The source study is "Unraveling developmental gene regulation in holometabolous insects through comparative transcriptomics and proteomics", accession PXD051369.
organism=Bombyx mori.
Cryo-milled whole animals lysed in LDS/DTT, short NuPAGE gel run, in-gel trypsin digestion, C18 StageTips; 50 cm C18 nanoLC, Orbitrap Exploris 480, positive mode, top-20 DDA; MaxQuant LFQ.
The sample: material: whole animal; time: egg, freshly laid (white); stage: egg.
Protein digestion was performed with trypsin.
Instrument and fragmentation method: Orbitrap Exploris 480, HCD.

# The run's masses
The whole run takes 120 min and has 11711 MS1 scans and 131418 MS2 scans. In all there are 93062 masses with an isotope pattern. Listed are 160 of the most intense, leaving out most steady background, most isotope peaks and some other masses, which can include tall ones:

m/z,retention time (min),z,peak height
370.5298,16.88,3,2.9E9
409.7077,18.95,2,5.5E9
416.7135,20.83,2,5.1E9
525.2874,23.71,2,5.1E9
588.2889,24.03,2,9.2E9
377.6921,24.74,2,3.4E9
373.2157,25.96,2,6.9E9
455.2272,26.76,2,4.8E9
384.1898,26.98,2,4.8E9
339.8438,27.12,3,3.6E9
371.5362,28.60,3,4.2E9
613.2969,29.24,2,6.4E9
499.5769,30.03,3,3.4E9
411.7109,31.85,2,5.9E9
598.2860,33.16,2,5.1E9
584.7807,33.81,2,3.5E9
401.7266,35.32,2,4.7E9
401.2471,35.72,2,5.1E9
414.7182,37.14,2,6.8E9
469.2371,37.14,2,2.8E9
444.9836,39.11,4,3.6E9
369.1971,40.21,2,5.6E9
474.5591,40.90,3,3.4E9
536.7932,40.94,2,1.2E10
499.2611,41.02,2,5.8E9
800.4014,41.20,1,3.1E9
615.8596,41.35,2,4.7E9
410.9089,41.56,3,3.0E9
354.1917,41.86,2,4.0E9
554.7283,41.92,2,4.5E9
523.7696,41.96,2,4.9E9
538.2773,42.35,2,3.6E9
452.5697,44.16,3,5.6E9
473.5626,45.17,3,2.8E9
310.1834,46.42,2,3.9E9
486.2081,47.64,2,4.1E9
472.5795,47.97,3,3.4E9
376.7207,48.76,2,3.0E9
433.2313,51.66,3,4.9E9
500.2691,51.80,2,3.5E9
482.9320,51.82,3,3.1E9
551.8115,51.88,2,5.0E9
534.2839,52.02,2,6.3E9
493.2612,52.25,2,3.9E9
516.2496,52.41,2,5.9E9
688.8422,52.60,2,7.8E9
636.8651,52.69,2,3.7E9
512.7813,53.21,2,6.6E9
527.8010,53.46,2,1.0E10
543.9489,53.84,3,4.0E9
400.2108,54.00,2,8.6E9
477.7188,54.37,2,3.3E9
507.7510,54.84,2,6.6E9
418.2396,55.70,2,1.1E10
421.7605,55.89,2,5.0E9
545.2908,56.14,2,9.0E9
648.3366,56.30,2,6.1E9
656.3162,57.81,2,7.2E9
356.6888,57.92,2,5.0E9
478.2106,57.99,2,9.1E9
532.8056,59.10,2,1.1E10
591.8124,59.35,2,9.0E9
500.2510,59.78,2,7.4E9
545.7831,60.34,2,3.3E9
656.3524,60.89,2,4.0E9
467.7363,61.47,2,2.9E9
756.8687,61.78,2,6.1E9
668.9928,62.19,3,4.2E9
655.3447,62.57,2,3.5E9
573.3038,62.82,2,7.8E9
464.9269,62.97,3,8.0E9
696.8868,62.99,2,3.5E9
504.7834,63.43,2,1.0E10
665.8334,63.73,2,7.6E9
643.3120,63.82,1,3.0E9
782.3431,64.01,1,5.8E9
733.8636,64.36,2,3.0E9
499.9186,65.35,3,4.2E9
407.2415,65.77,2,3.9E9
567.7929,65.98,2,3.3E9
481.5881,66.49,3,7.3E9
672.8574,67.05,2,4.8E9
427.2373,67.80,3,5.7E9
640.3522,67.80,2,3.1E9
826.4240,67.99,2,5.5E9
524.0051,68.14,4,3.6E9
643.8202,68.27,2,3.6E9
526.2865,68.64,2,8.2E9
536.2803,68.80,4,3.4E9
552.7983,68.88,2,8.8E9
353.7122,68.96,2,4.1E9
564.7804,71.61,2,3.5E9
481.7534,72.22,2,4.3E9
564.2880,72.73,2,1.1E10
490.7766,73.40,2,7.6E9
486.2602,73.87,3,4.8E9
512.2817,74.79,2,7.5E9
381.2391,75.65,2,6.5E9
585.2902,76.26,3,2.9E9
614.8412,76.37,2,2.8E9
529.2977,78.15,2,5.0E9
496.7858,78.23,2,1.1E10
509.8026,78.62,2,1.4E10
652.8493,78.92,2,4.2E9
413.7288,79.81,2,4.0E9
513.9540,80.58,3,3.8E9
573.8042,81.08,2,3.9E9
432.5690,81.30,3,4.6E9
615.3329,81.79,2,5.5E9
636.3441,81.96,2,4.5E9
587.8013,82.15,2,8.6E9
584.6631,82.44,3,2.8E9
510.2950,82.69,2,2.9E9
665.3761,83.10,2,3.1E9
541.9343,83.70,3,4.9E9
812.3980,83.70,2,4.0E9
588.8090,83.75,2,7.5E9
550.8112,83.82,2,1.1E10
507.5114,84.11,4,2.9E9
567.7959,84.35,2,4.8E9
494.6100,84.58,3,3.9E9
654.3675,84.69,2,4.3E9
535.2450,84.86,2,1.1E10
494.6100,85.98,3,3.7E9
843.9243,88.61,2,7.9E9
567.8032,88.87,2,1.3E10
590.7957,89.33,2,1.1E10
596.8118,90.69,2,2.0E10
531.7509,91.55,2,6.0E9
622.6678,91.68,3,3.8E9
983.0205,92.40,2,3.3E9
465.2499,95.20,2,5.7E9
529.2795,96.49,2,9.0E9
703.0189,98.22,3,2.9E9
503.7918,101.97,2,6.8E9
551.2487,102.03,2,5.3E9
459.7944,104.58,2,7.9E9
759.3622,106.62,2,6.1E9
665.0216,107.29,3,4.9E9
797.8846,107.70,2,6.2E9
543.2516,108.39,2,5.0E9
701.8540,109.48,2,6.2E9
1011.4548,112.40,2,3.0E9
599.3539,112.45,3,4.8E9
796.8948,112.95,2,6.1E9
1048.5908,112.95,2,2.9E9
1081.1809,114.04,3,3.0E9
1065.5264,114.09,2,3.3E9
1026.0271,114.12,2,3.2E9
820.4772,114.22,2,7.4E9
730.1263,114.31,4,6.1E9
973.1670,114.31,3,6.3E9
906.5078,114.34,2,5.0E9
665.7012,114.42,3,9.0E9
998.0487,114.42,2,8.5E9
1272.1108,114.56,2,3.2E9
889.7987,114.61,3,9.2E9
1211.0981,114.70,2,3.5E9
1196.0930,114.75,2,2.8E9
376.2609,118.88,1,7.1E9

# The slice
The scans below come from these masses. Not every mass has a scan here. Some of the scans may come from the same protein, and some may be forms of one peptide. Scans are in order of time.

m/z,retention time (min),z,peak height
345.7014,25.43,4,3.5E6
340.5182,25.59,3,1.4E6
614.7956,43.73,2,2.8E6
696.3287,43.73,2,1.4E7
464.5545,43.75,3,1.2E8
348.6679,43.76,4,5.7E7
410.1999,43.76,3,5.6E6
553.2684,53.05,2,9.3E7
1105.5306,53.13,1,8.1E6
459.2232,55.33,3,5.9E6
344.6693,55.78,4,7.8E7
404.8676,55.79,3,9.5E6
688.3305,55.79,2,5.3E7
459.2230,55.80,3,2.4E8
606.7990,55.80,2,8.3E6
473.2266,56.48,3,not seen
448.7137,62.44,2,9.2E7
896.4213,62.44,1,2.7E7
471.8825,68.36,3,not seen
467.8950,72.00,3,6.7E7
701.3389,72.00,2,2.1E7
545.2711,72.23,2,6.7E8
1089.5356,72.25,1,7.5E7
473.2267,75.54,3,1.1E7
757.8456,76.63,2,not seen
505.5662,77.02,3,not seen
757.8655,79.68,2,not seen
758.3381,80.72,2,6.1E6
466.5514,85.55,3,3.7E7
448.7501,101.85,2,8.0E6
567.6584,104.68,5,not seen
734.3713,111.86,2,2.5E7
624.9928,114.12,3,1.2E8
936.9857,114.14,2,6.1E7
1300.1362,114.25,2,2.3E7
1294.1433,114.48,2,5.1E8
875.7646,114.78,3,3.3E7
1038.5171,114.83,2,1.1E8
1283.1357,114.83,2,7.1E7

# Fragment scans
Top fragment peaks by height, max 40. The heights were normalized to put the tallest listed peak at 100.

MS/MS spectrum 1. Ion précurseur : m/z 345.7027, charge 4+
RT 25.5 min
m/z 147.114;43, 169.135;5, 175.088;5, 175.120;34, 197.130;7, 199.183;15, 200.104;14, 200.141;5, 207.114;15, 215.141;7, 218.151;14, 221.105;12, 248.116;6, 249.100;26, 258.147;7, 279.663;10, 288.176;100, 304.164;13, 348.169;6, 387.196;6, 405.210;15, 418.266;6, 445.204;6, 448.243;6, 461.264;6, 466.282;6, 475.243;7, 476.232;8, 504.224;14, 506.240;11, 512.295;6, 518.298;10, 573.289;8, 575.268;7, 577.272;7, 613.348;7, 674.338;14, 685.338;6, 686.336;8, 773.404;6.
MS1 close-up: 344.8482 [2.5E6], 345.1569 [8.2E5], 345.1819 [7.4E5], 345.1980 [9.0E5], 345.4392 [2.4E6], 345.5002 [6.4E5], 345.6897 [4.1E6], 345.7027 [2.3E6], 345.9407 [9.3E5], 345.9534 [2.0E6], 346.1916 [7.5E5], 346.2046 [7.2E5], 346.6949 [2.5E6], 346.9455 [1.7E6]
Ions assigned: nothing assigned
Assignment: none found

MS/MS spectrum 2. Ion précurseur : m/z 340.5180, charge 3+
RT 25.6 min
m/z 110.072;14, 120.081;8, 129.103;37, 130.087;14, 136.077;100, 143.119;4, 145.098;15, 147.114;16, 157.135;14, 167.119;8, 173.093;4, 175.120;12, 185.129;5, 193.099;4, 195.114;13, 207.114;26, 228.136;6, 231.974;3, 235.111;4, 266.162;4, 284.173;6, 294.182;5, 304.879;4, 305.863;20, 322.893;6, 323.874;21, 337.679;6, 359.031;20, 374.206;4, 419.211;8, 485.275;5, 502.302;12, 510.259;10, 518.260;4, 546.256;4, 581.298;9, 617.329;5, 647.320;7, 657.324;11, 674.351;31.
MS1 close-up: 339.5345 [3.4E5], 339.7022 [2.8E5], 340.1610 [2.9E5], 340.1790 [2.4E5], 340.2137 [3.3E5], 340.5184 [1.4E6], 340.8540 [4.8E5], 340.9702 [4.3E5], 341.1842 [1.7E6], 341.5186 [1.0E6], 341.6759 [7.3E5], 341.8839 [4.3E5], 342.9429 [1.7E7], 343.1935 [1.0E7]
Ions assigned:
y1 +K 147.114
y2 +H 284.173
y3^2 +E 207.114
y5 +YA 647.320
y1-18 129.103
y1-17 130.087
y2-18 266.162
imm. H 110.072
imm. Y 136.077
Assignment: MKIYAEHK
Estimated confidence: probable
Could also be: none close
Source protein: Fibroinase (Q6T9Z7)

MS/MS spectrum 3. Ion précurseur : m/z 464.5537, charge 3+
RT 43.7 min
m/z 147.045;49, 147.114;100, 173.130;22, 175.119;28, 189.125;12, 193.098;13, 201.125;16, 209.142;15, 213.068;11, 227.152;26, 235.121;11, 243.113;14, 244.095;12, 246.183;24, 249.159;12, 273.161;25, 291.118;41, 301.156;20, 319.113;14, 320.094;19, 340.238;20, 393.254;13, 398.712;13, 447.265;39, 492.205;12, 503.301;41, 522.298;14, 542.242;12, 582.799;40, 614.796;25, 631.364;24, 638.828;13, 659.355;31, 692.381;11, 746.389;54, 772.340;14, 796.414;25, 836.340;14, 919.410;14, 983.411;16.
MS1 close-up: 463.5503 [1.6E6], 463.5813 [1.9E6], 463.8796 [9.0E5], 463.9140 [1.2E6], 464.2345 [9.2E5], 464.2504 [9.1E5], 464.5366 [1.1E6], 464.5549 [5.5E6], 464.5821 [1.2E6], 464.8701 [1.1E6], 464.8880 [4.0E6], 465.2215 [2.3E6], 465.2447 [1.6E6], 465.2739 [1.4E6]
Ions assigned:
y1 +K 147.114
y2 +V 246.183
y3 +F 393.254
y4 +E 522.298
y5 +H 659.355
y6 +H 796.414
y6^2 398.712
y10^2 614.796
y10-64^2 582.799
a2 193.098
internal-GDM(ox) 320.094
Assignment: YGDM(ox)LHHEFVK
Estimated confidence: confident
Could also be: none close
Source protein: Fibroinase (Q6T9Z7)

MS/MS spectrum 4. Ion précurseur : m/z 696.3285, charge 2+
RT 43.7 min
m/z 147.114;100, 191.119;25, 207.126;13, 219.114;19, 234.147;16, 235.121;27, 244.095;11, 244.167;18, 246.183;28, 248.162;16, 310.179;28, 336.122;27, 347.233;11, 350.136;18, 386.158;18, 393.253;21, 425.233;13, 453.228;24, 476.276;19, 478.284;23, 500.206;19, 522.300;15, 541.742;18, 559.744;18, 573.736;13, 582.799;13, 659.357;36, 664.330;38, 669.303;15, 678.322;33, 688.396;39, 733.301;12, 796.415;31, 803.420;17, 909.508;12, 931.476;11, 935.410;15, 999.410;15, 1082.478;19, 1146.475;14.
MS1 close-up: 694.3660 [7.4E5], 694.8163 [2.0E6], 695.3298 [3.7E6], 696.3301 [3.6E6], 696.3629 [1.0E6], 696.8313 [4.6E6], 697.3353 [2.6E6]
Same neutral mass as scan 3, in a different charge state and at about the same time. Recurring here: that scan's y1, y2, y3, y4, y5 and y6.
Ions assigned:
y1 +K 147.114
y2 +V 246.183
y3 +F 393.253
y4 +E 522.300
y5 +H 659.357
y6 +H 796.415
y7 +L 909.508
b3 +YGD 336.122
b6 +M(ox)LH 733.301
b8 +HE 999.410
b8^2 500.206
b9 +F 1146.475
b9^2 573.736
b6-64 669.303
b8-64 935.410
b9-64 1082.478
precursor-64^2 664.330
Assignment: YGDM(ox)LHHEFVK
Estimated confidence: confident
Could also be: none close
Source protein: Fibroinase (Q6T9Z7)

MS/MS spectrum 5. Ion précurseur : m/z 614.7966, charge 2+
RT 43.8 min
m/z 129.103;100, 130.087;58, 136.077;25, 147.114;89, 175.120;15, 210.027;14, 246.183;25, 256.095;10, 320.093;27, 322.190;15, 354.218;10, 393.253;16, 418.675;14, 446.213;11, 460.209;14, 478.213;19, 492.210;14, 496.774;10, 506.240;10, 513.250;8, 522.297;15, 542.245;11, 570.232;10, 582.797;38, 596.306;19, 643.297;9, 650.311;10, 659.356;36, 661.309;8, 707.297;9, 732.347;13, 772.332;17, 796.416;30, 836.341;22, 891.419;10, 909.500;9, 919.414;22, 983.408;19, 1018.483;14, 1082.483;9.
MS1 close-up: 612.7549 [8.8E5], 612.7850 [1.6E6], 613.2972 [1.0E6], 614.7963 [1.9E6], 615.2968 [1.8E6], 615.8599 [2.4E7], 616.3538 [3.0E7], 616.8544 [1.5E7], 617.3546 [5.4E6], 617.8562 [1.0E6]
Relative to scan 3, this peptide measures about 163.06 Da lighter. The two peak together, so the shorter may have broken off the longer in the ion source. Shared peaks include scan 3's y1, y2, y3, y4, y5 and y6.
Ions assigned:
y1 +K 147.114
y2 +V 246.183
y3 +F 393.253
y4 +E 522.297
y5 +H 659.356
y6 +H 796.416
y7 +L 909.500
b3 +GDM(ox) 320.093
b5 +LH 570.232
b6 +H 707.297
b7 +E 836.341
b7^2 418.675
b8 +F 983.408
b8^2 492.210
b9 +V 1082.483
y1-18 129.103
y1-17 130.087
b3-64 256.095
b5-64 506.240
b6-64 643.297
b8-64 919.414
b9-64 1018.483
a5 542.245
precursor-64^2 582.797
internal-HEFV 513.250
Assignment: GDM(ox)LHHEFVK
Estimated confidence: confident
Could also be: none close
Source protein: Fibroinase (Q6T9Z7)

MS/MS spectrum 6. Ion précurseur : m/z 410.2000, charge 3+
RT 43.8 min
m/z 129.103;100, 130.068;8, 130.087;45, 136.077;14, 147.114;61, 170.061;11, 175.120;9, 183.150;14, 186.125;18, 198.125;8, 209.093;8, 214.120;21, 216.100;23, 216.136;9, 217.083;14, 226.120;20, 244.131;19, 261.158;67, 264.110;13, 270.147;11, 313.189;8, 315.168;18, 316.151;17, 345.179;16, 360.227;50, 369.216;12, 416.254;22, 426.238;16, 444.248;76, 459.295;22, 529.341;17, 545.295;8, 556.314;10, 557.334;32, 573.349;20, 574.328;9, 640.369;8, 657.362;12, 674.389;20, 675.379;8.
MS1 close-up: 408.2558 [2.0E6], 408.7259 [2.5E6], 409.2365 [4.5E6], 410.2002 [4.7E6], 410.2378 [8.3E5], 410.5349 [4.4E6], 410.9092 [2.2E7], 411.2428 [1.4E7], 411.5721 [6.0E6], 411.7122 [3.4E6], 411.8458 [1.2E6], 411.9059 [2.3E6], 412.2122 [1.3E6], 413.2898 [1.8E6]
Ions assigned:
y1 +K 147.114
y1-18 129.103
y1-17 130.087
Assignment: GDM(ox)LHHEFVK
Estimated confidence: unlikely
Could also be: none close
Source protein: Fibroinase (Q6T9Z7), if the peptide is right

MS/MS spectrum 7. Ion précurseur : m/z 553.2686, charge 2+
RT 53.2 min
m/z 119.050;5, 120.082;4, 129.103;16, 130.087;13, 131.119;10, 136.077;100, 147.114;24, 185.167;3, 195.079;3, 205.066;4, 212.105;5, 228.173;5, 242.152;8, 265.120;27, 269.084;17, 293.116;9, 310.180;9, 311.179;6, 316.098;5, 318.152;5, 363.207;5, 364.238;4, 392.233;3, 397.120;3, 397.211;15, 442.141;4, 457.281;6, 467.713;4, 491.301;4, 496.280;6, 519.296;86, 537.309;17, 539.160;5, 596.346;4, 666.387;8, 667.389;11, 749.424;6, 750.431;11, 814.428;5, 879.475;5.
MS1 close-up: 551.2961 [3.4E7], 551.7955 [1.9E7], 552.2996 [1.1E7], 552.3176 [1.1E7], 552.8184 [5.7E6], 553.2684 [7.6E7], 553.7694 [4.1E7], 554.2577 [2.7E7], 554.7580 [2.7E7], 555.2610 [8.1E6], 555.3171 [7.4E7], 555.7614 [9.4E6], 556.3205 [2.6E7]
Ions assigned:
y1 +K 147.114
y2 +Y 310.180
y3 +S 397.211
y4 +V 496.280
y6 +GL 666.387
b2 +YE 293.116
y1-18 129.103
y1-17 130.087
y7-64 749.424
a2 265.120
internal-M(ox)G 205.066
internal-M(ox)GL 318.152
imm. Y 136.077
Assignment: YEM(ox)GLVSYK
Estimated confidence: confident
Could also be: none close
Source protein: Fibroinase (Q6T9Z7)

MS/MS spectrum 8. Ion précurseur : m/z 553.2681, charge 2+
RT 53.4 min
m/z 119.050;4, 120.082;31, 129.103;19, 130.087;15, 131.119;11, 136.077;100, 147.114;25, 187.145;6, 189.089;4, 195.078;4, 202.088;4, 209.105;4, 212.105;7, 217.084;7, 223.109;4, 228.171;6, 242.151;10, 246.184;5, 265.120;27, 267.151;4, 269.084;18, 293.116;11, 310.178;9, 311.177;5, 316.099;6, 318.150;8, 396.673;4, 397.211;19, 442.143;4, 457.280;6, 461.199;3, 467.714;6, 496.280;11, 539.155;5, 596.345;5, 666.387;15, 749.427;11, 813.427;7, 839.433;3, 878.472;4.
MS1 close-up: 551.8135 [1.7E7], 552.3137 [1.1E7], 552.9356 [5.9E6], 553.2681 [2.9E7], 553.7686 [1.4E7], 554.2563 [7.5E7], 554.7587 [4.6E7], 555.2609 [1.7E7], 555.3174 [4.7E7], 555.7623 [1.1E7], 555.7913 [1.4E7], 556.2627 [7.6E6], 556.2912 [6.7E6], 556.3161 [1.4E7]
The same precursor as scan 7 and at about the same time. Recurring here: scan 7's b2, y1, y2, y3, y4 and y6.
Ions assigned:
y1 +K 147.114
y2 +Y 310.178
y3 +S 397.211
y4 +V 496.280
y6 +GL 666.387
y7 +M(ox) 813.427
b2 +YE 293.116
y1-18 129.103
y1-17 130.087
y7-64 749.427
y8-64 878.472
a2 265.120
internal-M(ox)GL 318.150
imm. Y 136.077
Assignment: YEM(ox)GLVSYK
Estimated confidence: confident
Could also be: none close
Source protein: Fibroinase (Q6T9Z7)

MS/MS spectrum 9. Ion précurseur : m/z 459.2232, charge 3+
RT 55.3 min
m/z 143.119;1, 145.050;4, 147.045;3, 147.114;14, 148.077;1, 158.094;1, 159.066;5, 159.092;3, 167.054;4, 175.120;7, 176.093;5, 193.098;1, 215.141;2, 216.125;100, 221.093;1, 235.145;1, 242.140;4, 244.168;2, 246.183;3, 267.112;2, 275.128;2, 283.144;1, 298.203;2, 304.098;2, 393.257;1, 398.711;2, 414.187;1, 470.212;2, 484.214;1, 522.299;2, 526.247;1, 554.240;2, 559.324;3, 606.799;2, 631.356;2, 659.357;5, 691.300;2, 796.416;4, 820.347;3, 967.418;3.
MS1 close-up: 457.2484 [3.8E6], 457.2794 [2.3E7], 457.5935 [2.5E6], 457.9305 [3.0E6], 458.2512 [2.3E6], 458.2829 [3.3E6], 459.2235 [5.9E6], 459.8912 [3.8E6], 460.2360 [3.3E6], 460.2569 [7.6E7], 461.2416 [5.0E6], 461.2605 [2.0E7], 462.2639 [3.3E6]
Compared with scan 3, this peptide measures about 15.99 Da lighter. Shared peaks include scan 3's y1, y2, y3, y4, y5, y6 and y6^2. Shifted by that mass, divided by the ion's charge: scan 3's y10^2 to 606.799.
Ions assigned:
y1 +K 147.114
y2 +V 246.183
y3 +F 393.257
y4 +E 522.299
y5 +H 659.357
y6 +H 796.416
y6^2 398.711
y10^2 606.799
b2 +YG 221.093
a2 193.098
Assignment: YGDMLHHEFVK
Estimated confidence: confident
Could also be: none close
Source protein: Fibroinase (Q6T9Z7)

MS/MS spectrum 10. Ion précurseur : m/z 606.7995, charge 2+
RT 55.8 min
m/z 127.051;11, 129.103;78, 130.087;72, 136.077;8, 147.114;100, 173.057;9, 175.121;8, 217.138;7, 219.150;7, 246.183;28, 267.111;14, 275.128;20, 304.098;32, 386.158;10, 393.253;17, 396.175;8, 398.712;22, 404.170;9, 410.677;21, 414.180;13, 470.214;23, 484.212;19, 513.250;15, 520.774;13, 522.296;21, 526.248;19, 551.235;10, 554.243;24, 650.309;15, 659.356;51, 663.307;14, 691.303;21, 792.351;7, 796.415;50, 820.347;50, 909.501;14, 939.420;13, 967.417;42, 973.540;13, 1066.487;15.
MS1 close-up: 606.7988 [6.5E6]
Compared with scan 5, the neutral mass is about 15.99 Da lighter. The peaks in common include that scan's y1, y2, y3, y4, y5, y6 and y7. Shifted by that mass, divided by the ion's charge: that scan's b3 to 304.098, b5 to 554.243, b6 to 691.303, b7 to 820.347, b7^2 to 410.677.
Ions assigned:
y1 +K 147.114
y2 +V 246.183
y3 +F 393.253
y4 +E 522.296
y5 +H 659.356
y6 +H 796.415
y6^2 398.712
y7 +L 909.501
y8^2 +M 520.774
b2 +GD 173.057
b3 +M 304.098
b5 +LH 554.243
b6 +H 691.303
b7 +E 820.347
b7^2 410.677
b8 +F 967.417
b8^2 484.212
b9 +V 1066.487
y1-18 129.103
y1-17 130.087
a5 526.248
a6 663.307
a7 792.351
a8 939.420
internal-HE 267.111
internal-HH 275.128
internal-HHE-18 386.158
internal-HHE 404.170
internal-HEF 414.180
internal-HEFV 513.250
Assignment: GDMLHHEFVK
Estimated confidence: confident
Could also be: none close
Source protein: Fibroinase (Q6T9Z7)

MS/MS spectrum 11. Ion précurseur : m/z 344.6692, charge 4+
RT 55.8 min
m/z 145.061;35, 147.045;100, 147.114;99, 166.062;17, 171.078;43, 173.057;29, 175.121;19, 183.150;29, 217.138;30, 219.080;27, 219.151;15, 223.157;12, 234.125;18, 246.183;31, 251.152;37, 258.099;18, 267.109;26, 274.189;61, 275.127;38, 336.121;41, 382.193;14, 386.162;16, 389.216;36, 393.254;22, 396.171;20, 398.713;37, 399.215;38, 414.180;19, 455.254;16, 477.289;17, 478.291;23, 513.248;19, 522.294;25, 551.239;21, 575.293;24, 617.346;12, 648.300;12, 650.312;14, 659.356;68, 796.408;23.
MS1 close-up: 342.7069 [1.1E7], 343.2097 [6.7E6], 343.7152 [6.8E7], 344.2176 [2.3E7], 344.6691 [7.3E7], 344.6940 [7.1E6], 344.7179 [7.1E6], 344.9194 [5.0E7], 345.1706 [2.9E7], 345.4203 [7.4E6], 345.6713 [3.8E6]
The same neutral mass as scan 9, in a different charge state and at about the same time. Recurring here: that scan's y1, y2, y3, y4, y5 and y6^2.
Ions assigned:
y1 +K 147.114
y2 +V 246.183
y3 +F 393.254
y4 +E 522.294
y5 +H 659.356
y6^2 +H 398.713
y7^2 +L 455.254
b3 +YGD 336.121
internal-MLH 382.193
internal-HEF-18 396.171
internal-HEF 414.180
internal-HEFV 513.248
internal-HHEF 551.239
y6^2 13C 399.215
Assignment: YGDMLHHEFVK
Estimated confidence: confident
Could also be: none close
Source protein: Fibroinase (Q6T9Z7)

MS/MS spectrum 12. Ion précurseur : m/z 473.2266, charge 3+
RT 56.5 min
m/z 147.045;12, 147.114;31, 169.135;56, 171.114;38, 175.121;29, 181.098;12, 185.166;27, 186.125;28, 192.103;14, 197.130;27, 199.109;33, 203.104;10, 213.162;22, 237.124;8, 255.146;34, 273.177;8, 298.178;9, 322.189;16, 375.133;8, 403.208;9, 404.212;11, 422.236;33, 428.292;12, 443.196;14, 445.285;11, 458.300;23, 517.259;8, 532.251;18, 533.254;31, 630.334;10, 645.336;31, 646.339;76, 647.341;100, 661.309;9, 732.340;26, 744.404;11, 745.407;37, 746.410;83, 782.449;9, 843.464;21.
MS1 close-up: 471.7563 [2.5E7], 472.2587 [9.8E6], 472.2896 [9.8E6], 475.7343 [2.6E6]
Ions assigned: nothing assigned
Assignment: unknown

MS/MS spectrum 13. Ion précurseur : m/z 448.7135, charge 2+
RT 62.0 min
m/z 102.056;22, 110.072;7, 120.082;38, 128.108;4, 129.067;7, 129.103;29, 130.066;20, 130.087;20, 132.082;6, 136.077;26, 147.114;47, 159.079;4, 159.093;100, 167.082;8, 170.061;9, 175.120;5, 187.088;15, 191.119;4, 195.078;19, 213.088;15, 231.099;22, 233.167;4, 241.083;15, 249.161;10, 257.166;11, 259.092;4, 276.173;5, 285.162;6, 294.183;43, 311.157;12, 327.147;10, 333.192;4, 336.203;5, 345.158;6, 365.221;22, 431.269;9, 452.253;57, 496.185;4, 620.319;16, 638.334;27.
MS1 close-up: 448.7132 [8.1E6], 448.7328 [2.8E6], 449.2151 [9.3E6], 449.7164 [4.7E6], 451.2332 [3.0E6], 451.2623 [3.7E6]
Ions assigned:
y1 +K 147.114
y2 +F 294.183
y3 +A 365.221
y4 +S 452.253
y5 +W 638.334
b2 +EE 259.092
y1-18 129.103
y1-17 130.087
y2-18 276.173
y5-18 620.319
y5-17^2 311.157
b2-18 241.083
a1 102.056
a2 231.099
internal-SA 159.079
internal-WSA-18 327.147
internal-WSA 345.158
imm. F 120.082
imm. W 159.093
Assignment: EEWSAFK
Estimated confidence: confident
Could also be: none close
Source protein: Fibroinase (Q6T9Z7)

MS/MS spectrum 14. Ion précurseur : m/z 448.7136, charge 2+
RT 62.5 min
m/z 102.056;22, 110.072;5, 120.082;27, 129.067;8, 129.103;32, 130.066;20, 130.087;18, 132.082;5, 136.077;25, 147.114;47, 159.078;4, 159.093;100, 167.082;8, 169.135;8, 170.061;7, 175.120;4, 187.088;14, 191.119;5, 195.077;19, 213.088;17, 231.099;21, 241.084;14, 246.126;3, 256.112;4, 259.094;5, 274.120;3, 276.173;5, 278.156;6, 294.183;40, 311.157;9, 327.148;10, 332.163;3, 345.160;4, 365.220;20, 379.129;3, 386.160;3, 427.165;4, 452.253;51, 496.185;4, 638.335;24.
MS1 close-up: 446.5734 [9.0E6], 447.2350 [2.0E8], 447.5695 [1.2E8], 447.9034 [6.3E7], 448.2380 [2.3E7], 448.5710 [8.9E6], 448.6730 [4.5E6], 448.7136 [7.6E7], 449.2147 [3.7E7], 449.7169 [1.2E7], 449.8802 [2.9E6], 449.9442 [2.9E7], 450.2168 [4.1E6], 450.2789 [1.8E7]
The same precursor as scan 13. The peaks in common include that scan's b2, y1, y2, y3, y4 and y5.
Ions assigned:
y1 +K 147.114
y2 +F 294.183
y3 +A 365.220
y4 +S 452.253
y5 +W 638.335
b2 +EE 259.094
y1-18 129.103
y1-17 130.087
y2-18 276.173
y5-17^2 311.157
b2-18 241.084
b3-18 427.165
a1 102.056
a2 231.099
internal-SA 159.078
internal-WS-28 246.126
internal-WS-18 256.112
internal-WS 274.120
internal-WSA-18 327.148
internal-WSA 345.160
imm. F 120.082
imm. W 159.093
Assignment: EEWSAFK
Estimated confidence: confident
Could also be: none close
Source protein: Fibroinase (Q6T9Z7)

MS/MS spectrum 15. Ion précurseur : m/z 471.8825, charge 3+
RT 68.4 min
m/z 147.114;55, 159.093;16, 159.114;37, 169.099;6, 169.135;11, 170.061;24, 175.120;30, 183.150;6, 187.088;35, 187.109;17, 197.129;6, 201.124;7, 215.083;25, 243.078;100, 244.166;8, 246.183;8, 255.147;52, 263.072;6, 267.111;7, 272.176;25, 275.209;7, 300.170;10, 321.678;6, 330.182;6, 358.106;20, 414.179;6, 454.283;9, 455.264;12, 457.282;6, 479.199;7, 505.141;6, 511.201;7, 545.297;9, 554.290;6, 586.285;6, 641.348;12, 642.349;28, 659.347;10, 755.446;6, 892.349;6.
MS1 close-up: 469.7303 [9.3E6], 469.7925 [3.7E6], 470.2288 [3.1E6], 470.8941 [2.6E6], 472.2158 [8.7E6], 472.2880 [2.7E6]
Ions assigned: nothing assigned
Assignment: no confident match

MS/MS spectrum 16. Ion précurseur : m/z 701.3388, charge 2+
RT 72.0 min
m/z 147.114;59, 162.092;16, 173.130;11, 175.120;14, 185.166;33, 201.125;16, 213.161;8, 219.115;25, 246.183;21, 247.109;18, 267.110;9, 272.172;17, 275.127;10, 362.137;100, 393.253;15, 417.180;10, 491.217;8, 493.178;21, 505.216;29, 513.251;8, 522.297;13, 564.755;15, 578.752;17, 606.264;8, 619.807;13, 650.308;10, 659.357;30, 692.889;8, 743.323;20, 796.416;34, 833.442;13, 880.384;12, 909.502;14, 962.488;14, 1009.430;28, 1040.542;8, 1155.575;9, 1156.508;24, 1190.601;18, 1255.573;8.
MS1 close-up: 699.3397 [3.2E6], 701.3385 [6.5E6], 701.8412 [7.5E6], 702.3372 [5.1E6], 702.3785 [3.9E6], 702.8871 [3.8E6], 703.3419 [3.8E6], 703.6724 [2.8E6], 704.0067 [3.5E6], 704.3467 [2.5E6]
Relative to scan 9, the neutral mass is about 26.02 Da heavier. Shared peaks include scan 9's y1, y2, y3, y4, y5 and y6. Moved by the same mass: that scan's b2 to 247.109.
Ions assigned:
y1 +K 147.114
y2 +V 246.183
y3 +F 393.253
y4 +E 522.297
y5 +H 659.357
y6 +H 796.416
y7 +L 909.502
y8 +M 1040.542
y9 +D 1155.575
b2 +(+26)-YG 247.109
b3 +D 362.137
b4 +M 493.178
b5 +L 606.264
b6 +H 743.323
b7 +H 880.384
b8 +E 1009.430
b8^2 505.216
b9^2 +F 578.752
b10 +V 1255.573
a1 162.092
a2 219.115
internal-HE 267.110
internal-HH 275.127
internal-GDML 417.180
internal-HEFV 513.251
Assignment: (+26)-YGDMLHHEFVK
Estimated confidence: probable
Could also be: none close
Source protein: Fibroinase (Q6T9Z7)

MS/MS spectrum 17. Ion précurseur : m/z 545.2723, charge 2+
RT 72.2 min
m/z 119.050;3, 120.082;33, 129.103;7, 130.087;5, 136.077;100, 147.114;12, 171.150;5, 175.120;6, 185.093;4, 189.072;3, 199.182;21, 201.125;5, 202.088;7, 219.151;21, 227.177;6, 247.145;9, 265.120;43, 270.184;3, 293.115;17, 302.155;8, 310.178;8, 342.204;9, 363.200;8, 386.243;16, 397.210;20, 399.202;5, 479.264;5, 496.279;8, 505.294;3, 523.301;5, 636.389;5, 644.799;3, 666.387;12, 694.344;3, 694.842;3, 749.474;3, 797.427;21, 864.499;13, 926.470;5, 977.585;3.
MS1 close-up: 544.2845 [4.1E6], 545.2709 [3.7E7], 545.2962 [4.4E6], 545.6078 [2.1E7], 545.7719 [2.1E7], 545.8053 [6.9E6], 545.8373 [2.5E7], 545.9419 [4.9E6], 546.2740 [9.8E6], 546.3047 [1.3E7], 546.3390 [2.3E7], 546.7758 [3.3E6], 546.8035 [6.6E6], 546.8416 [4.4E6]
Relative to scan 8, this peptide measures about 15.99 Da lighter. Shared peaks include that scan's b2, y1, y2, y3, y4 and y6. Shifted by that mass: scan 8's y7 to 797.427.
Ions assigned:
y1 +K 147.114
y2 +Y 310.178
y3 +S 397.210
y4 +V 496.279
y6 +GL 666.387
y7 +M 797.427
y8 +E 926.470
b2 +YE 293.115
y1-18 129.103
y1-17 130.087
a2 265.120
internal-MG 189.072
internal-GLV 270.184
internal-MGL 302.155
imm. Y 136.077
Assignment: YEMGLVSYK
Estimated confidence: confident
Could also be: none close
Source protein: Fibroinase (Q6T9Z7)
Likely co-fragmented peptide: LLDIIHPAAK [z=2] - b2 227.177, b3 342.204, y4 386.243, y5 523.301, y6 636.389, y7 749.474, y8 864.499, y9 977.585

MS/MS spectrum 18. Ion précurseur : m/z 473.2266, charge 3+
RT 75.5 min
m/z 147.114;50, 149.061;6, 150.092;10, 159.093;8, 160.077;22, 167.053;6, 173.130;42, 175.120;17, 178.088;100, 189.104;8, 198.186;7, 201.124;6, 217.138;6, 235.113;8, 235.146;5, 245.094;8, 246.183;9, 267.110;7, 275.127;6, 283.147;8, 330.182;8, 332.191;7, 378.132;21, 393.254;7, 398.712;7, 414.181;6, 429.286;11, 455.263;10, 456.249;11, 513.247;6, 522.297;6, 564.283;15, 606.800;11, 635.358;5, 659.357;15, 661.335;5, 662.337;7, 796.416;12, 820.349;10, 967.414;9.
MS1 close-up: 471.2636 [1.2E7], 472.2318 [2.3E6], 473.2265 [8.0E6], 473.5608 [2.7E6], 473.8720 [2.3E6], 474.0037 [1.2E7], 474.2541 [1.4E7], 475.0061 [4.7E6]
Compared with scan 9, the neutral mass is about 42.01 Da heavier. Shared peaks include scan 9's y1, y2, y3, y4, y5, y6, y6^2 and y10^2.
Ions assigned:
y1 +K 147.114
y2 +V 246.183
y3 +F 393.254
y4 +E 522.297
y5 +H 659.357
y5^2 330.182
y6 +H 796.416
y6^2 398.712
y10^2 606.800
b3 +(ac)-YGD 378.132
b2-18 245.094
a1 178.088
a2 235.113
internal-HE 267.110
internal-HH 275.127
internal-HEF 414.181
internal-HEFV 513.247
Assignment: (ac)-YGDMLHHEFVK
Estimated confidence: probable
Could also be: none close
Source protein: Fibroinase (Q6T9Z7)

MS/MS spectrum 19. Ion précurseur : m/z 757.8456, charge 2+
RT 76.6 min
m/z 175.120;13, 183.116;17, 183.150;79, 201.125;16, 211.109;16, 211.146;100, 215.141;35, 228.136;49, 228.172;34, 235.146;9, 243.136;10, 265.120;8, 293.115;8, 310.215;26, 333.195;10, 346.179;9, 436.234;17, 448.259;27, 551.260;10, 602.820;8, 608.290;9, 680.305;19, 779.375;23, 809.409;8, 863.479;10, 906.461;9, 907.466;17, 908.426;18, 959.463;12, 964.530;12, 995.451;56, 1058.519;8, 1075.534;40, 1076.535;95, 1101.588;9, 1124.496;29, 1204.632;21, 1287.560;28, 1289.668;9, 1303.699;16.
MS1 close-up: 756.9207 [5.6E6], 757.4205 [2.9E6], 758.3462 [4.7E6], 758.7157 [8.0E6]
Ions assigned:
y1 +R 175.120
y3 +NF 436.234
y4 +D 551.260
y5 +E 680.305
y6 +V 779.375
y7 +E 908.426
y8 +S 995.451
y9 +E 1124.496
y10 +Y 1287.560
b2 +LN 228.136
b2-17 211.109
Assignment: LNYESEVEDNFR
Estimated confidence: confident
Could also be: none close
Source protein: Fibroinase (Q6T9Z7)

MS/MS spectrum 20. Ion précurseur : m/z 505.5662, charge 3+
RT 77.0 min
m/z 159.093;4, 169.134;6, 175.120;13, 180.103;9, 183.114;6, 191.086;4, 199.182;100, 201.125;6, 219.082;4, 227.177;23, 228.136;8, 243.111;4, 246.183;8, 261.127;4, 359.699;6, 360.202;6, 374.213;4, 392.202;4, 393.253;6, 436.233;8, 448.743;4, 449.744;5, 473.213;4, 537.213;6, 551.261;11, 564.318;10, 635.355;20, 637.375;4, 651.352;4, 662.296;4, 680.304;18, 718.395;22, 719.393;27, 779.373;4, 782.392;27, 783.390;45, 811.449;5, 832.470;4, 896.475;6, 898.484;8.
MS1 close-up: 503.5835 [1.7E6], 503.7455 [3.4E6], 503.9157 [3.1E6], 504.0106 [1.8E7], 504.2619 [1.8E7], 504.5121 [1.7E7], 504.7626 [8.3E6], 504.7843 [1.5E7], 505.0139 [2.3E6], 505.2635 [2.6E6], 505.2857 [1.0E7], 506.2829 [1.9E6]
Same neutral mass as scan 19, at another charge and at about the same time. Recurring here: that scan's b2, y1, y3, y4, y5 and y6.
Ions assigned:
y1 +R 175.120
y3 +NF 436.233
y4 +D 551.261
y5 +E 680.304
y6 +V 779.373
b2 +LN 228.136
y5-18 662.296
Assignment: LNYESEVEDNFR
Estimated confidence: probable
Could also be: none close
Source protein: Fibroinase (Q6T9Z7)
Likely co-fragmented peptide: LIM(ox)AGNFVK [z=2] - b2 227.177, y2 246.183, b3 374.213, y3 393.253, y5 564.318, y6 635.355, y7 782.392

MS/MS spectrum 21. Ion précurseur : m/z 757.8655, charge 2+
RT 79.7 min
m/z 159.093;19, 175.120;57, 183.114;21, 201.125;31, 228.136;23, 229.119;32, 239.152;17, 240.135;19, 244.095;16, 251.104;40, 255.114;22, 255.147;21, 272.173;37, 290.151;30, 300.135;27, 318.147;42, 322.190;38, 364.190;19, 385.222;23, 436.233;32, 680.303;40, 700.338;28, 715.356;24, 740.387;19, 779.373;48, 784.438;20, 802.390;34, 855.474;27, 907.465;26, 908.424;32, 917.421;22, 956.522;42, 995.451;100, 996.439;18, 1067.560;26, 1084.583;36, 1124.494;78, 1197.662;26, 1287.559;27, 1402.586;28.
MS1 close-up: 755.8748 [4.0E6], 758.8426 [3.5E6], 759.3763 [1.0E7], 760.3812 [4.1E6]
Ions assigned:
y1 +R 175.120
y2 +F 322.190
y3 +N 436.233
y5 +ED 680.303
y6 +V 779.373
y7 +E 908.424
y8 +S 995.451
b2 +LN(deam) 229.119
a2 201.125
a3 364.190
Assignment: LN(deam)YKSEVEDNFR
Estimated confidence: probable
Could also be: none close
Source protein: a variant or close relative of Fibroinase (Q6T9Z7)

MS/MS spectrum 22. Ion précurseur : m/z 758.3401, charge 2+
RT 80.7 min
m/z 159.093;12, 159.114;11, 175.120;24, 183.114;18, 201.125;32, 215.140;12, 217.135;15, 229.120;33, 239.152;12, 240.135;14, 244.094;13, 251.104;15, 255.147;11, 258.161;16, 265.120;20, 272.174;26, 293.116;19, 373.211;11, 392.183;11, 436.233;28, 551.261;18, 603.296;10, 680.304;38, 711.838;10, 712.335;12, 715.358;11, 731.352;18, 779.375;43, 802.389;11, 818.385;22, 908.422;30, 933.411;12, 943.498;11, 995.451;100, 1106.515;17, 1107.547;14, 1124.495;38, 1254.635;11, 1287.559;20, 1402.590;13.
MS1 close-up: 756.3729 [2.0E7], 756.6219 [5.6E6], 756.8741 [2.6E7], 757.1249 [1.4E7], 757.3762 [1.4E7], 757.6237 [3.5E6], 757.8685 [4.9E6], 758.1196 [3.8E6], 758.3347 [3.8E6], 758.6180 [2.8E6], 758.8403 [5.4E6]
Against scan 20, this peptide measures about 0.99 Da heavier. The peaks in common include scan 20's y1, y3, y4, y5 and y6. Moved by the same mass: scan 20's b2 to 229.120.
Ions assigned:
y1 +R 175.120
y3 +NF 436.233
y4 +D 551.261
y5 +E 680.304
y6 +V 779.375
y7 +E 908.422
y8 +S 995.451
y9 +E 1124.495
y10 +Y 1287.559
y11 +N(deam) 1402.590
b2 +LN(deam) 229.120
b3 +Y 392.183
a2 201.125
internal-YE-28 265.120
internal-YE 293.116
Assignment: LN(deam)YESEVEDNFR
Estimated confidence: confident
Could also be: none close
Source protein: Fibroinase (Q6T9Z7)

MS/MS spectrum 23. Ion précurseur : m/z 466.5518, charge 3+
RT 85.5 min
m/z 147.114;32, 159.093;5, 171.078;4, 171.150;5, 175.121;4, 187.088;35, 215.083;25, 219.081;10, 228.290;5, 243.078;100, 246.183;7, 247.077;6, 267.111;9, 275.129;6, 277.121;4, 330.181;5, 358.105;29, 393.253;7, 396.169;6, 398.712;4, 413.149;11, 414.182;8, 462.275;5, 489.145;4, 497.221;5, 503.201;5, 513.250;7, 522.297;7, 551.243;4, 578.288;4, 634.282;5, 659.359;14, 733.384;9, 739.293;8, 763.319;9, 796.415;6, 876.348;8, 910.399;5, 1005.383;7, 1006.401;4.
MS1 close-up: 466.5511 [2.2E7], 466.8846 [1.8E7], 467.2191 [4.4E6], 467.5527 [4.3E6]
Ions assigned: nothing assigned
Assignment: not identified

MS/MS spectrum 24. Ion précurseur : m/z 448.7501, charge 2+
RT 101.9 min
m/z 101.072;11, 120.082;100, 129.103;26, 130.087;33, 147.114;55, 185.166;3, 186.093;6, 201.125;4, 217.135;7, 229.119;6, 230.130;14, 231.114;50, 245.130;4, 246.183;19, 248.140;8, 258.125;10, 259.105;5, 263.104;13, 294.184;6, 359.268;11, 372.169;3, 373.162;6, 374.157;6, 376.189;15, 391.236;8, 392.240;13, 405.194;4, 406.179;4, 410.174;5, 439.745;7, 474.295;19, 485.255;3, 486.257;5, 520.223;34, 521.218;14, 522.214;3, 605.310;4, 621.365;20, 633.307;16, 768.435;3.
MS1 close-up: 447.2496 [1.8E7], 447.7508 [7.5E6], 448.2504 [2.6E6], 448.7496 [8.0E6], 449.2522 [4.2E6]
Ions assigned:
y1 +K 147.114
y2 +V 246.183
y3 +L 359.268
y4 +D 474.295
y5 +F 621.365
y6 +F 768.435
y1-18 129.103
y1-17 130.087
b2-18 258.125
b3-18 405.194
b3-17 406.179
b4-18 520.223
b5-18 633.307
a1 101.072
a2 248.140
precursor-18^2 439.745
internal-DL-28 201.125
internal-DL 229.119
internal-FD 263.104
internal-FDL 376.189
internal-FFD 410.174
imm. F 120.082
Assignment: QFFDLVK
Estimated confidence: confident
Could also be: none close
Source protein: Fibroinase (Q6T9Z7)

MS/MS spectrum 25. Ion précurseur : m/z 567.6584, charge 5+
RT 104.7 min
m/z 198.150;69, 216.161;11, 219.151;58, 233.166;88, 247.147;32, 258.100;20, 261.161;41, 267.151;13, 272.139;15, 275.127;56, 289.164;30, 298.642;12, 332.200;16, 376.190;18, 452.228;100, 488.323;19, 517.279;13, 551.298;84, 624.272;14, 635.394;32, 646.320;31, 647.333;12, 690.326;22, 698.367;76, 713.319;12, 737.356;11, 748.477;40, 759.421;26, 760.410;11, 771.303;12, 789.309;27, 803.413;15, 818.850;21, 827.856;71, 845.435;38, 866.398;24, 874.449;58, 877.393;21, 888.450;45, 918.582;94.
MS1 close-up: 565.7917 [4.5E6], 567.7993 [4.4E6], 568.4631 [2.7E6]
Ions assigned: nothing assigned
Assignment: none found

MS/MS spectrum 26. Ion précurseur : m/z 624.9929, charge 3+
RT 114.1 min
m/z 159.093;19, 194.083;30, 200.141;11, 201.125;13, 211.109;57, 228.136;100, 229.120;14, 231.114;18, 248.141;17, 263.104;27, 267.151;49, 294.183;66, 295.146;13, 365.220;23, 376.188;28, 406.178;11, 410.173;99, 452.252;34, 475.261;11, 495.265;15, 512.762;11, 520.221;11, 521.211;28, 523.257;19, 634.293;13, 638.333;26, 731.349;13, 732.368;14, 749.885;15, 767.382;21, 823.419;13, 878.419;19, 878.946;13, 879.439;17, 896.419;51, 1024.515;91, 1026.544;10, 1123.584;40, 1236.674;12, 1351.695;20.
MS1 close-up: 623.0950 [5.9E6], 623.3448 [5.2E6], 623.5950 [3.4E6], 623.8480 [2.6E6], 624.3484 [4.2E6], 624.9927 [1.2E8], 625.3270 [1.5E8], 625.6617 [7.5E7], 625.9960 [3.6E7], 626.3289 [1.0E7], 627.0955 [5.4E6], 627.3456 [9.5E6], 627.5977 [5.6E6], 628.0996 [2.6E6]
Relative to scan 14, this peptide measures about 976.54 Da heavier. Shared peaks include that scan's y2, y3, y4 and y5.
Ions assigned:
y2 +FK 294.183
y3 +A 365.220
y4 +S 452.252
y5 +W 638.333
y6 +E 767.382
y7 +E 896.419
y8 +K 1024.515
y8^2 512.762
y9 +V 1123.584
y10 +L 1236.674
y11 +D 1351.695
y12^2 +F 749.885
y13^2 +F 823.419
b2 +VQ 228.136
b2-17 211.109
b6-18 732.368
a2 200.141
internal-DL-28 201.125
internal-DL 229.120
internal-FD 263.104
internal-FF-28 267.151
internal-FF 295.146
internal-FDL 376.188
internal-FFD 410.173
internal-FFDL 523.257
imm. W 159.093
Assignment: VQFFDLVKEEWSAFK
Estimated confidence: confident
Could also be: none close
Source protein: Fibroinase (Q6T9Z7)

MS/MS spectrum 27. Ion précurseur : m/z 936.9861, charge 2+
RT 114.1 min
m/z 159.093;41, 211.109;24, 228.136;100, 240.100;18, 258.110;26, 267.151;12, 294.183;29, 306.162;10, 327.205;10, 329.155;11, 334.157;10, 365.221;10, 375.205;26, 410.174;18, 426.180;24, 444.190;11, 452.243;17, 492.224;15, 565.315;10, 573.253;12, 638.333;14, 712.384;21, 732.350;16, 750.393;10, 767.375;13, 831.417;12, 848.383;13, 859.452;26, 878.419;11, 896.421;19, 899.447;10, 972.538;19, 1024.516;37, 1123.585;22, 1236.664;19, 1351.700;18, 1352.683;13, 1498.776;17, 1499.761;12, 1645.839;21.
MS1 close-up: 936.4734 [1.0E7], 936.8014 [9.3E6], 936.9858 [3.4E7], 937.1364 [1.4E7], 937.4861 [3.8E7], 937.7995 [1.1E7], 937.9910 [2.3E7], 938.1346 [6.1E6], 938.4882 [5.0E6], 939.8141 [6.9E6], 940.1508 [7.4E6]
The same neutral mass as scan 26, at another charge and at about the same time. Shared peaks include scan 26's y3, y5, y6, y7, y8, y9, y10 and y11.
Ions assigned:
y2 +FK 294.183
y3 +A 365.221
y5 +WS 638.333
y6 +E 767.375
y7 +E 896.421
y8 +K 1024.516
y9 +V 1123.585
y10 +L 1236.664
y11 +D 1351.700
y12 +F 1498.776
y13 +F 1645.839
b2 +VQ 228.136
b3 +F 375.205
b6 +FDL 750.393
b2-17 211.109
internal-FFD 410.174
internal-WSAF 492.224
imm. W 159.093
Assignment: VQFFDLVKEEWSAFK
Estimated confidence: confident
Could also be: none close
Source protein: Fibroinase (Q6T9Z7)

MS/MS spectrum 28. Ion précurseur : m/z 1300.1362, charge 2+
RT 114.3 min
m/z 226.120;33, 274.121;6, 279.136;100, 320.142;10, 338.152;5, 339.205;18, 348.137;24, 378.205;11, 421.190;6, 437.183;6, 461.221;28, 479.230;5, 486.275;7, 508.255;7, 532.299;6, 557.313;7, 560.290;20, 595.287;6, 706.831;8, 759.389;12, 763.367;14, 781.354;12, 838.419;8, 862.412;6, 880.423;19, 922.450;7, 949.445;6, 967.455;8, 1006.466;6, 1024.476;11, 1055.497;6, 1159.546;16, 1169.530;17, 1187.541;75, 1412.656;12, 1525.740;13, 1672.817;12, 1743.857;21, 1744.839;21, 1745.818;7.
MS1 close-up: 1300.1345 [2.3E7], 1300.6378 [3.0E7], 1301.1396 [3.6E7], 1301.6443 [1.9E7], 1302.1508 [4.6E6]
Ions assigned:
y2 +PY 279.136
y3 +V 378.205
b5 508.255
b6 +S 595.287
b8 +GE 781.354
b9 +V 880.423
b10 +S 967.455
b11 +G 1024.476
b12 +Y 1187.541
b14 +PQ 1412.656
b14^2 706.831
b15 +L 1525.740
b15^2 763.367
b16 +F 1672.817
b17 +A 1743.857
b9-18 862.412
b10-18 949.445
b11-18 1006.466
b12-18 1169.530
a12 1159.546
internal-PQ 226.120
internal-AW(ox) 274.121
internal-PQL 339.205
internal-FAW(ox) 421.190
internal-AW(ox)Y 437.183
internal-W(ox)YI 479.230
internal-PQLF 486.275
internal-PQLFA 557.313
internal-PQLFAW(ox) 759.389
Assignment: EALGHSGEVSGYPQLFAW(ox)YIVPY
Estimated confidence: likely
Could also be: none close
Source protein: Low molecular mass lipoprotein PBMHP-6 (P09334), if the peptide is right

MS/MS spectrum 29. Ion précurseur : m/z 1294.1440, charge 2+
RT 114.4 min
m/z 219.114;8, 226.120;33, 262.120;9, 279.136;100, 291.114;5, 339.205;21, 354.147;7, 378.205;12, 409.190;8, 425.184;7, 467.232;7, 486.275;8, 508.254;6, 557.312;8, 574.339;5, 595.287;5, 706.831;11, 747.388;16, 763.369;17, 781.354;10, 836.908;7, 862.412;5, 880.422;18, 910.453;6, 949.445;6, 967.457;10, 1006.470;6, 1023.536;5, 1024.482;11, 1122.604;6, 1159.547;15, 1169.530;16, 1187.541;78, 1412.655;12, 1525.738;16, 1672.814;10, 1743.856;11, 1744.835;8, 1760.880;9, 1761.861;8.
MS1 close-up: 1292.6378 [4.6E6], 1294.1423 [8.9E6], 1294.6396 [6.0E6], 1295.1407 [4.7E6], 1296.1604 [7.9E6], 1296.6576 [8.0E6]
Ions assigned:
y2 +PY 279.136
y3 +V 378.205
b5 508.254
b6 +S 595.287
b8 +GE 781.354
b9 +V 880.422
b10 +S 967.457
b11 +G 1024.482
b12 +Y 1187.541
b14 +PQ 1412.655
b14^2 706.831
b15 +L 1525.738
b15^2 763.369
b16 +F 1672.814
b16^2 836.908
b17 +A 1743.856
b9-18 862.412
b10-18 949.445
b11-18 1006.470
b12-18 1169.530
a12 1159.547
internal-FA 219.114
internal-PQ 226.120
internal-AW(kyn) 262.120
internal-PQL 339.205
internal-W(kyn)Y 354.147
internal-FAW(kyn) 409.190
internal-AW(kyn)Y 425.184
internal-W(kyn)YI 467.232
internal-PQLF 486.275
internal-PQLFA 557.312
internal-PQLFAW(kyn) 747.388
Assignment: EALGHSGEVSGYPQLFAW(kyn)YIVPY
Estimated confidence: probable
Could also be: none close
Source protein: Low molecular mass lipoprotein PBMHP-6 (P09334)

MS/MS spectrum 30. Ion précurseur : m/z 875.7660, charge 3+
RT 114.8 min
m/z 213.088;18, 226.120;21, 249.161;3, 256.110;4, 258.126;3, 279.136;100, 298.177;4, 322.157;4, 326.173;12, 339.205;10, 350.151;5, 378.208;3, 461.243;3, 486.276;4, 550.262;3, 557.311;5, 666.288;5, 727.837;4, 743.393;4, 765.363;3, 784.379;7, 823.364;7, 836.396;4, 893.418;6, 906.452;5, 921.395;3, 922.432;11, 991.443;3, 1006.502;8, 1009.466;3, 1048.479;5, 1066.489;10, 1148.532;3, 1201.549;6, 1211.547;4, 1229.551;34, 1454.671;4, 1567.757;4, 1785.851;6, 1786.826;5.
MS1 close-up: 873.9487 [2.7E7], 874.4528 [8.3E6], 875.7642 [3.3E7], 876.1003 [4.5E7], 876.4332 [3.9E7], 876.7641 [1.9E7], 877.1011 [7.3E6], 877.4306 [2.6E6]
Ions assigned:
y2 +PY 279.136
y3 +V 378.208
b5 550.262
b8 +SGE 823.364
b9 +V 922.432
b10 +S 1009.466
b11 +G 1066.489
b12 +Y 1229.551
b14 +PQ 1454.671
b14^2 727.837
b15 +L 1567.757
b15^2 784.379
b17 +FA 1785.851
b11-18 1048.479
b12-18 1211.547
a12 1201.549
internal-PQ 226.120
internal-AW 258.126
internal-WY-28 322.157
internal-PQL 339.205
internal-WY 350.151
internal-PQLF 486.276
internal-PQLFA 557.311
internal-PQLFAW 743.393
Assignment: (ac)-EALGHSGEVSGYPQLFAWYIVPY
Estimated confidence: possible
Could also be: none close
Source protein: Low molecular mass lipoprotein PBMHP-6 (P09334), if the peptide is right

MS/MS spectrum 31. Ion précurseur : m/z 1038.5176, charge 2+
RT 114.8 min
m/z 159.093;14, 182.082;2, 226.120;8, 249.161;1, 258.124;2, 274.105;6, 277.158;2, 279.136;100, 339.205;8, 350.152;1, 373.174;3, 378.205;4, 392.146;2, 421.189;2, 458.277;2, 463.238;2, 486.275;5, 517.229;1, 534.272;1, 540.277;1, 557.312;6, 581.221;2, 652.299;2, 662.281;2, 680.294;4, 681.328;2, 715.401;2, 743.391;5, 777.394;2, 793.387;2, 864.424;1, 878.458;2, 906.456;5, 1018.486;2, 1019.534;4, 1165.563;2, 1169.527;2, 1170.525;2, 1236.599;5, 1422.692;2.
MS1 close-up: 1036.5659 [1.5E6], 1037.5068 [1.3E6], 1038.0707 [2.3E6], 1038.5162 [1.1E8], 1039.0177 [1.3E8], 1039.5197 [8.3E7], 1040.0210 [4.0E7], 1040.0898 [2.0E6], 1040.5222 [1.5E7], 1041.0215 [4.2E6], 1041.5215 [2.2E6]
Ions assigned:
y1 +Y 182.082
y2 +P 279.136
y3 +V 378.205
b3 +SGE 274.105
b4 +V 373.174
b6 +SG 517.229
b7 +Y 680.294
b10 +PQL 1018.486
b11 +F 1165.563
b12 +A 1236.599
b7-18 662.281
a7 652.299
internal-PQ 226.120
internal-YI-28 249.161
internal-AW 258.124
internal-YI 277.158
internal-PQL 339.205
internal-WY 350.152
internal-AWY 421.189
internal-WYI 463.238
internal-PQLF 486.275
internal-AWYI 534.272
internal-PQLFA 557.312
internal-PQLFAW 743.391
imm. W 159.093
Assignment: SGEVSGYPQLFAWYIVPY
Estimated confidence: confident
Could also be: none close
Source protein: Low molecular mass lipoprotein PBMHP-6 (P09334)

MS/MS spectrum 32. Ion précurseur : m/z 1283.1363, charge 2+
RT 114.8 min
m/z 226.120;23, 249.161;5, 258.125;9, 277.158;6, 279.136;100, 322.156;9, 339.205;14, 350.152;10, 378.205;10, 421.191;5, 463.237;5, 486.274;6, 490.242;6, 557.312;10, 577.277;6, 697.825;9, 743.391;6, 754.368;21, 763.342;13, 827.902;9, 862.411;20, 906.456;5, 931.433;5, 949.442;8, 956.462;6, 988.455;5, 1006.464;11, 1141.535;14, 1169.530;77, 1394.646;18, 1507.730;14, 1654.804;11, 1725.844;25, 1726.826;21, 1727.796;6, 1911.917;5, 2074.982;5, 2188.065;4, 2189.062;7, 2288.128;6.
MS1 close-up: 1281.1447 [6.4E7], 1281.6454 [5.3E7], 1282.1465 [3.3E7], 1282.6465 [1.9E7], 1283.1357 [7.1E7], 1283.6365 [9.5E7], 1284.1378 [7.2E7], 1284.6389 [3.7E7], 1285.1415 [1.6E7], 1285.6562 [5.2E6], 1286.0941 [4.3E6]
Ions assigned: nothing assigned
Assignment: no reliable match

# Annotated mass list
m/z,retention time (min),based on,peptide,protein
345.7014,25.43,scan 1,unknown,-
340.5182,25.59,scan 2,MKIYAEHK,Fibroinase (Q6T9Z7)
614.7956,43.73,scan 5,GDM(ox)LHHEFVK,Fibroinase (Q6T9Z7)
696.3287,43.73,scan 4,YGDM(ox)LHHEFVK,Fibroinase (Q6T9Z7)
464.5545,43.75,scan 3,YGDM(ox)LHHEFVK,Fibroinase (Q6T9Z7)
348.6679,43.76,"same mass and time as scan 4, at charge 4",YGDM(ox)LHHEFVK,Fibroinase (Q6T9Z7)
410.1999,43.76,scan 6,GDM(ox)LHHEFVK (only a guess),"Fibroinase (Q6T9Z7), if the peptide is right"
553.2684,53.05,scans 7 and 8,YEM(ox)GLVSYK,Fibroinase (Q6T9Z7)
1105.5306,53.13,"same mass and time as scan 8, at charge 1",YEM(ox)GLVSYK,Fibroinase (Q6T9Z7)
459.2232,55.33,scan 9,YGDMLHHEFVK,Fibroinase (Q6T9Z7)
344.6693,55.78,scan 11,YGDMLHHEFVK,Fibroinase (Q6T9Z7)
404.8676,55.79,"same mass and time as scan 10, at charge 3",GDMLHHEFVK,Fibroinase (Q6T9Z7)
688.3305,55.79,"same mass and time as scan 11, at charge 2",YGDMLHHEFVK,Fibroinase (Q6T9Z7)
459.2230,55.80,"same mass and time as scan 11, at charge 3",YGDMLHHEFVK,Fibroinase (Q6T9Z7)
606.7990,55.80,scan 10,GDMLHHEFVK,Fibroinase (Q6T9Z7)
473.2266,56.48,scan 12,unknown,-
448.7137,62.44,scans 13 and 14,EEWSAFK,Fibroinase (Q6T9Z7)
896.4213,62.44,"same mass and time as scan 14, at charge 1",EEWSAFK,Fibroinase (Q6T9Z7)
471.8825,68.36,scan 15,unknown,-
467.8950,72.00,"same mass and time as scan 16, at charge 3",(+26)-YGDMLHHEFVK,Fibroinase (Q6T9Z7)
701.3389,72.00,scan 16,(+26)-YGDMLHHEFVK,Fibroinase (Q6T9Z7)
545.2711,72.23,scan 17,YEMGLVSYK,Fibroinase (Q6T9Z7)
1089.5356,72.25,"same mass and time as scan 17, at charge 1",YEMGLVSYK,Fibroinase (Q6T9Z7)
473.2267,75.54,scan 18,(ac)-YGDMLHHEFVK,Fibroinase (Q6T9Z7)
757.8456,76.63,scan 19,LNYESEVEDNFR,Fibroinase (Q6T9Z7)
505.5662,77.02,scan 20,LNYESEVEDNFR,Fibroinase (Q6T9Z7)
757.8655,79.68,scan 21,LN(deam)YKSEVEDNFR,a variant or close relative of Fibroinase (Q6T9Z7)
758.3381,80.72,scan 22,LN(deam)YESEVEDNFR,Fibroinase (Q6T9Z7)
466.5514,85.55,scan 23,unknown,-
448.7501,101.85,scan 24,QFFDLVK,Fibroinase (Q6T9Z7)
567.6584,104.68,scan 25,unknown,-
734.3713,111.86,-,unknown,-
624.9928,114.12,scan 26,VQFFDLVKEEWSAFK,Fibroinase (Q6T9Z7)
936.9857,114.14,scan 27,VQFFDLVKEEWSAFK,Fibroinase (Q6T9Z7)
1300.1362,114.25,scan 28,EALGHSGEVSGYPQLFAW(ox)YIVPY (uncertain),"Low molecular mass lipoprotein PBMHP-6 (P09334), if the peptide is right"
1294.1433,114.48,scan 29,EALGHSGEVSGYPQLFAW(kyn)YIVPY,Low molecular mass lipoprotein PBMHP-6 (P09334)
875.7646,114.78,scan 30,(ac)-EALGHSGEVSGYPQLFAWYIVPY (only a guess),"Low molecular mass lipoprotein PBMHP-6 (P09334), if the peptide is right"
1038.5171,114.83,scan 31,SGEVSGYPQLFAWYIVPY,Low molecular mass lipoprotein PBMHP-6 (P09334)
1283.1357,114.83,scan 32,unknown,-

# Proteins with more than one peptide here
- Scans 2, 3, 4, 5, 7, 8, 9, 10, 11, 13, 14, 16, 17, 18, 19, 20, 21, 22, 24, 26 and 27: 9 peptides of Fibroinase (Q6T9Z7) or of its close relatives. Scan 6 may belong here too.
- Scans 29 and 31: 2 peptides of Low molecular mass lipoprotein PBMHP-6 (P09334). These scans cover residues 234-256 of its 256 residues. Scans 28 and 30 may belong here too.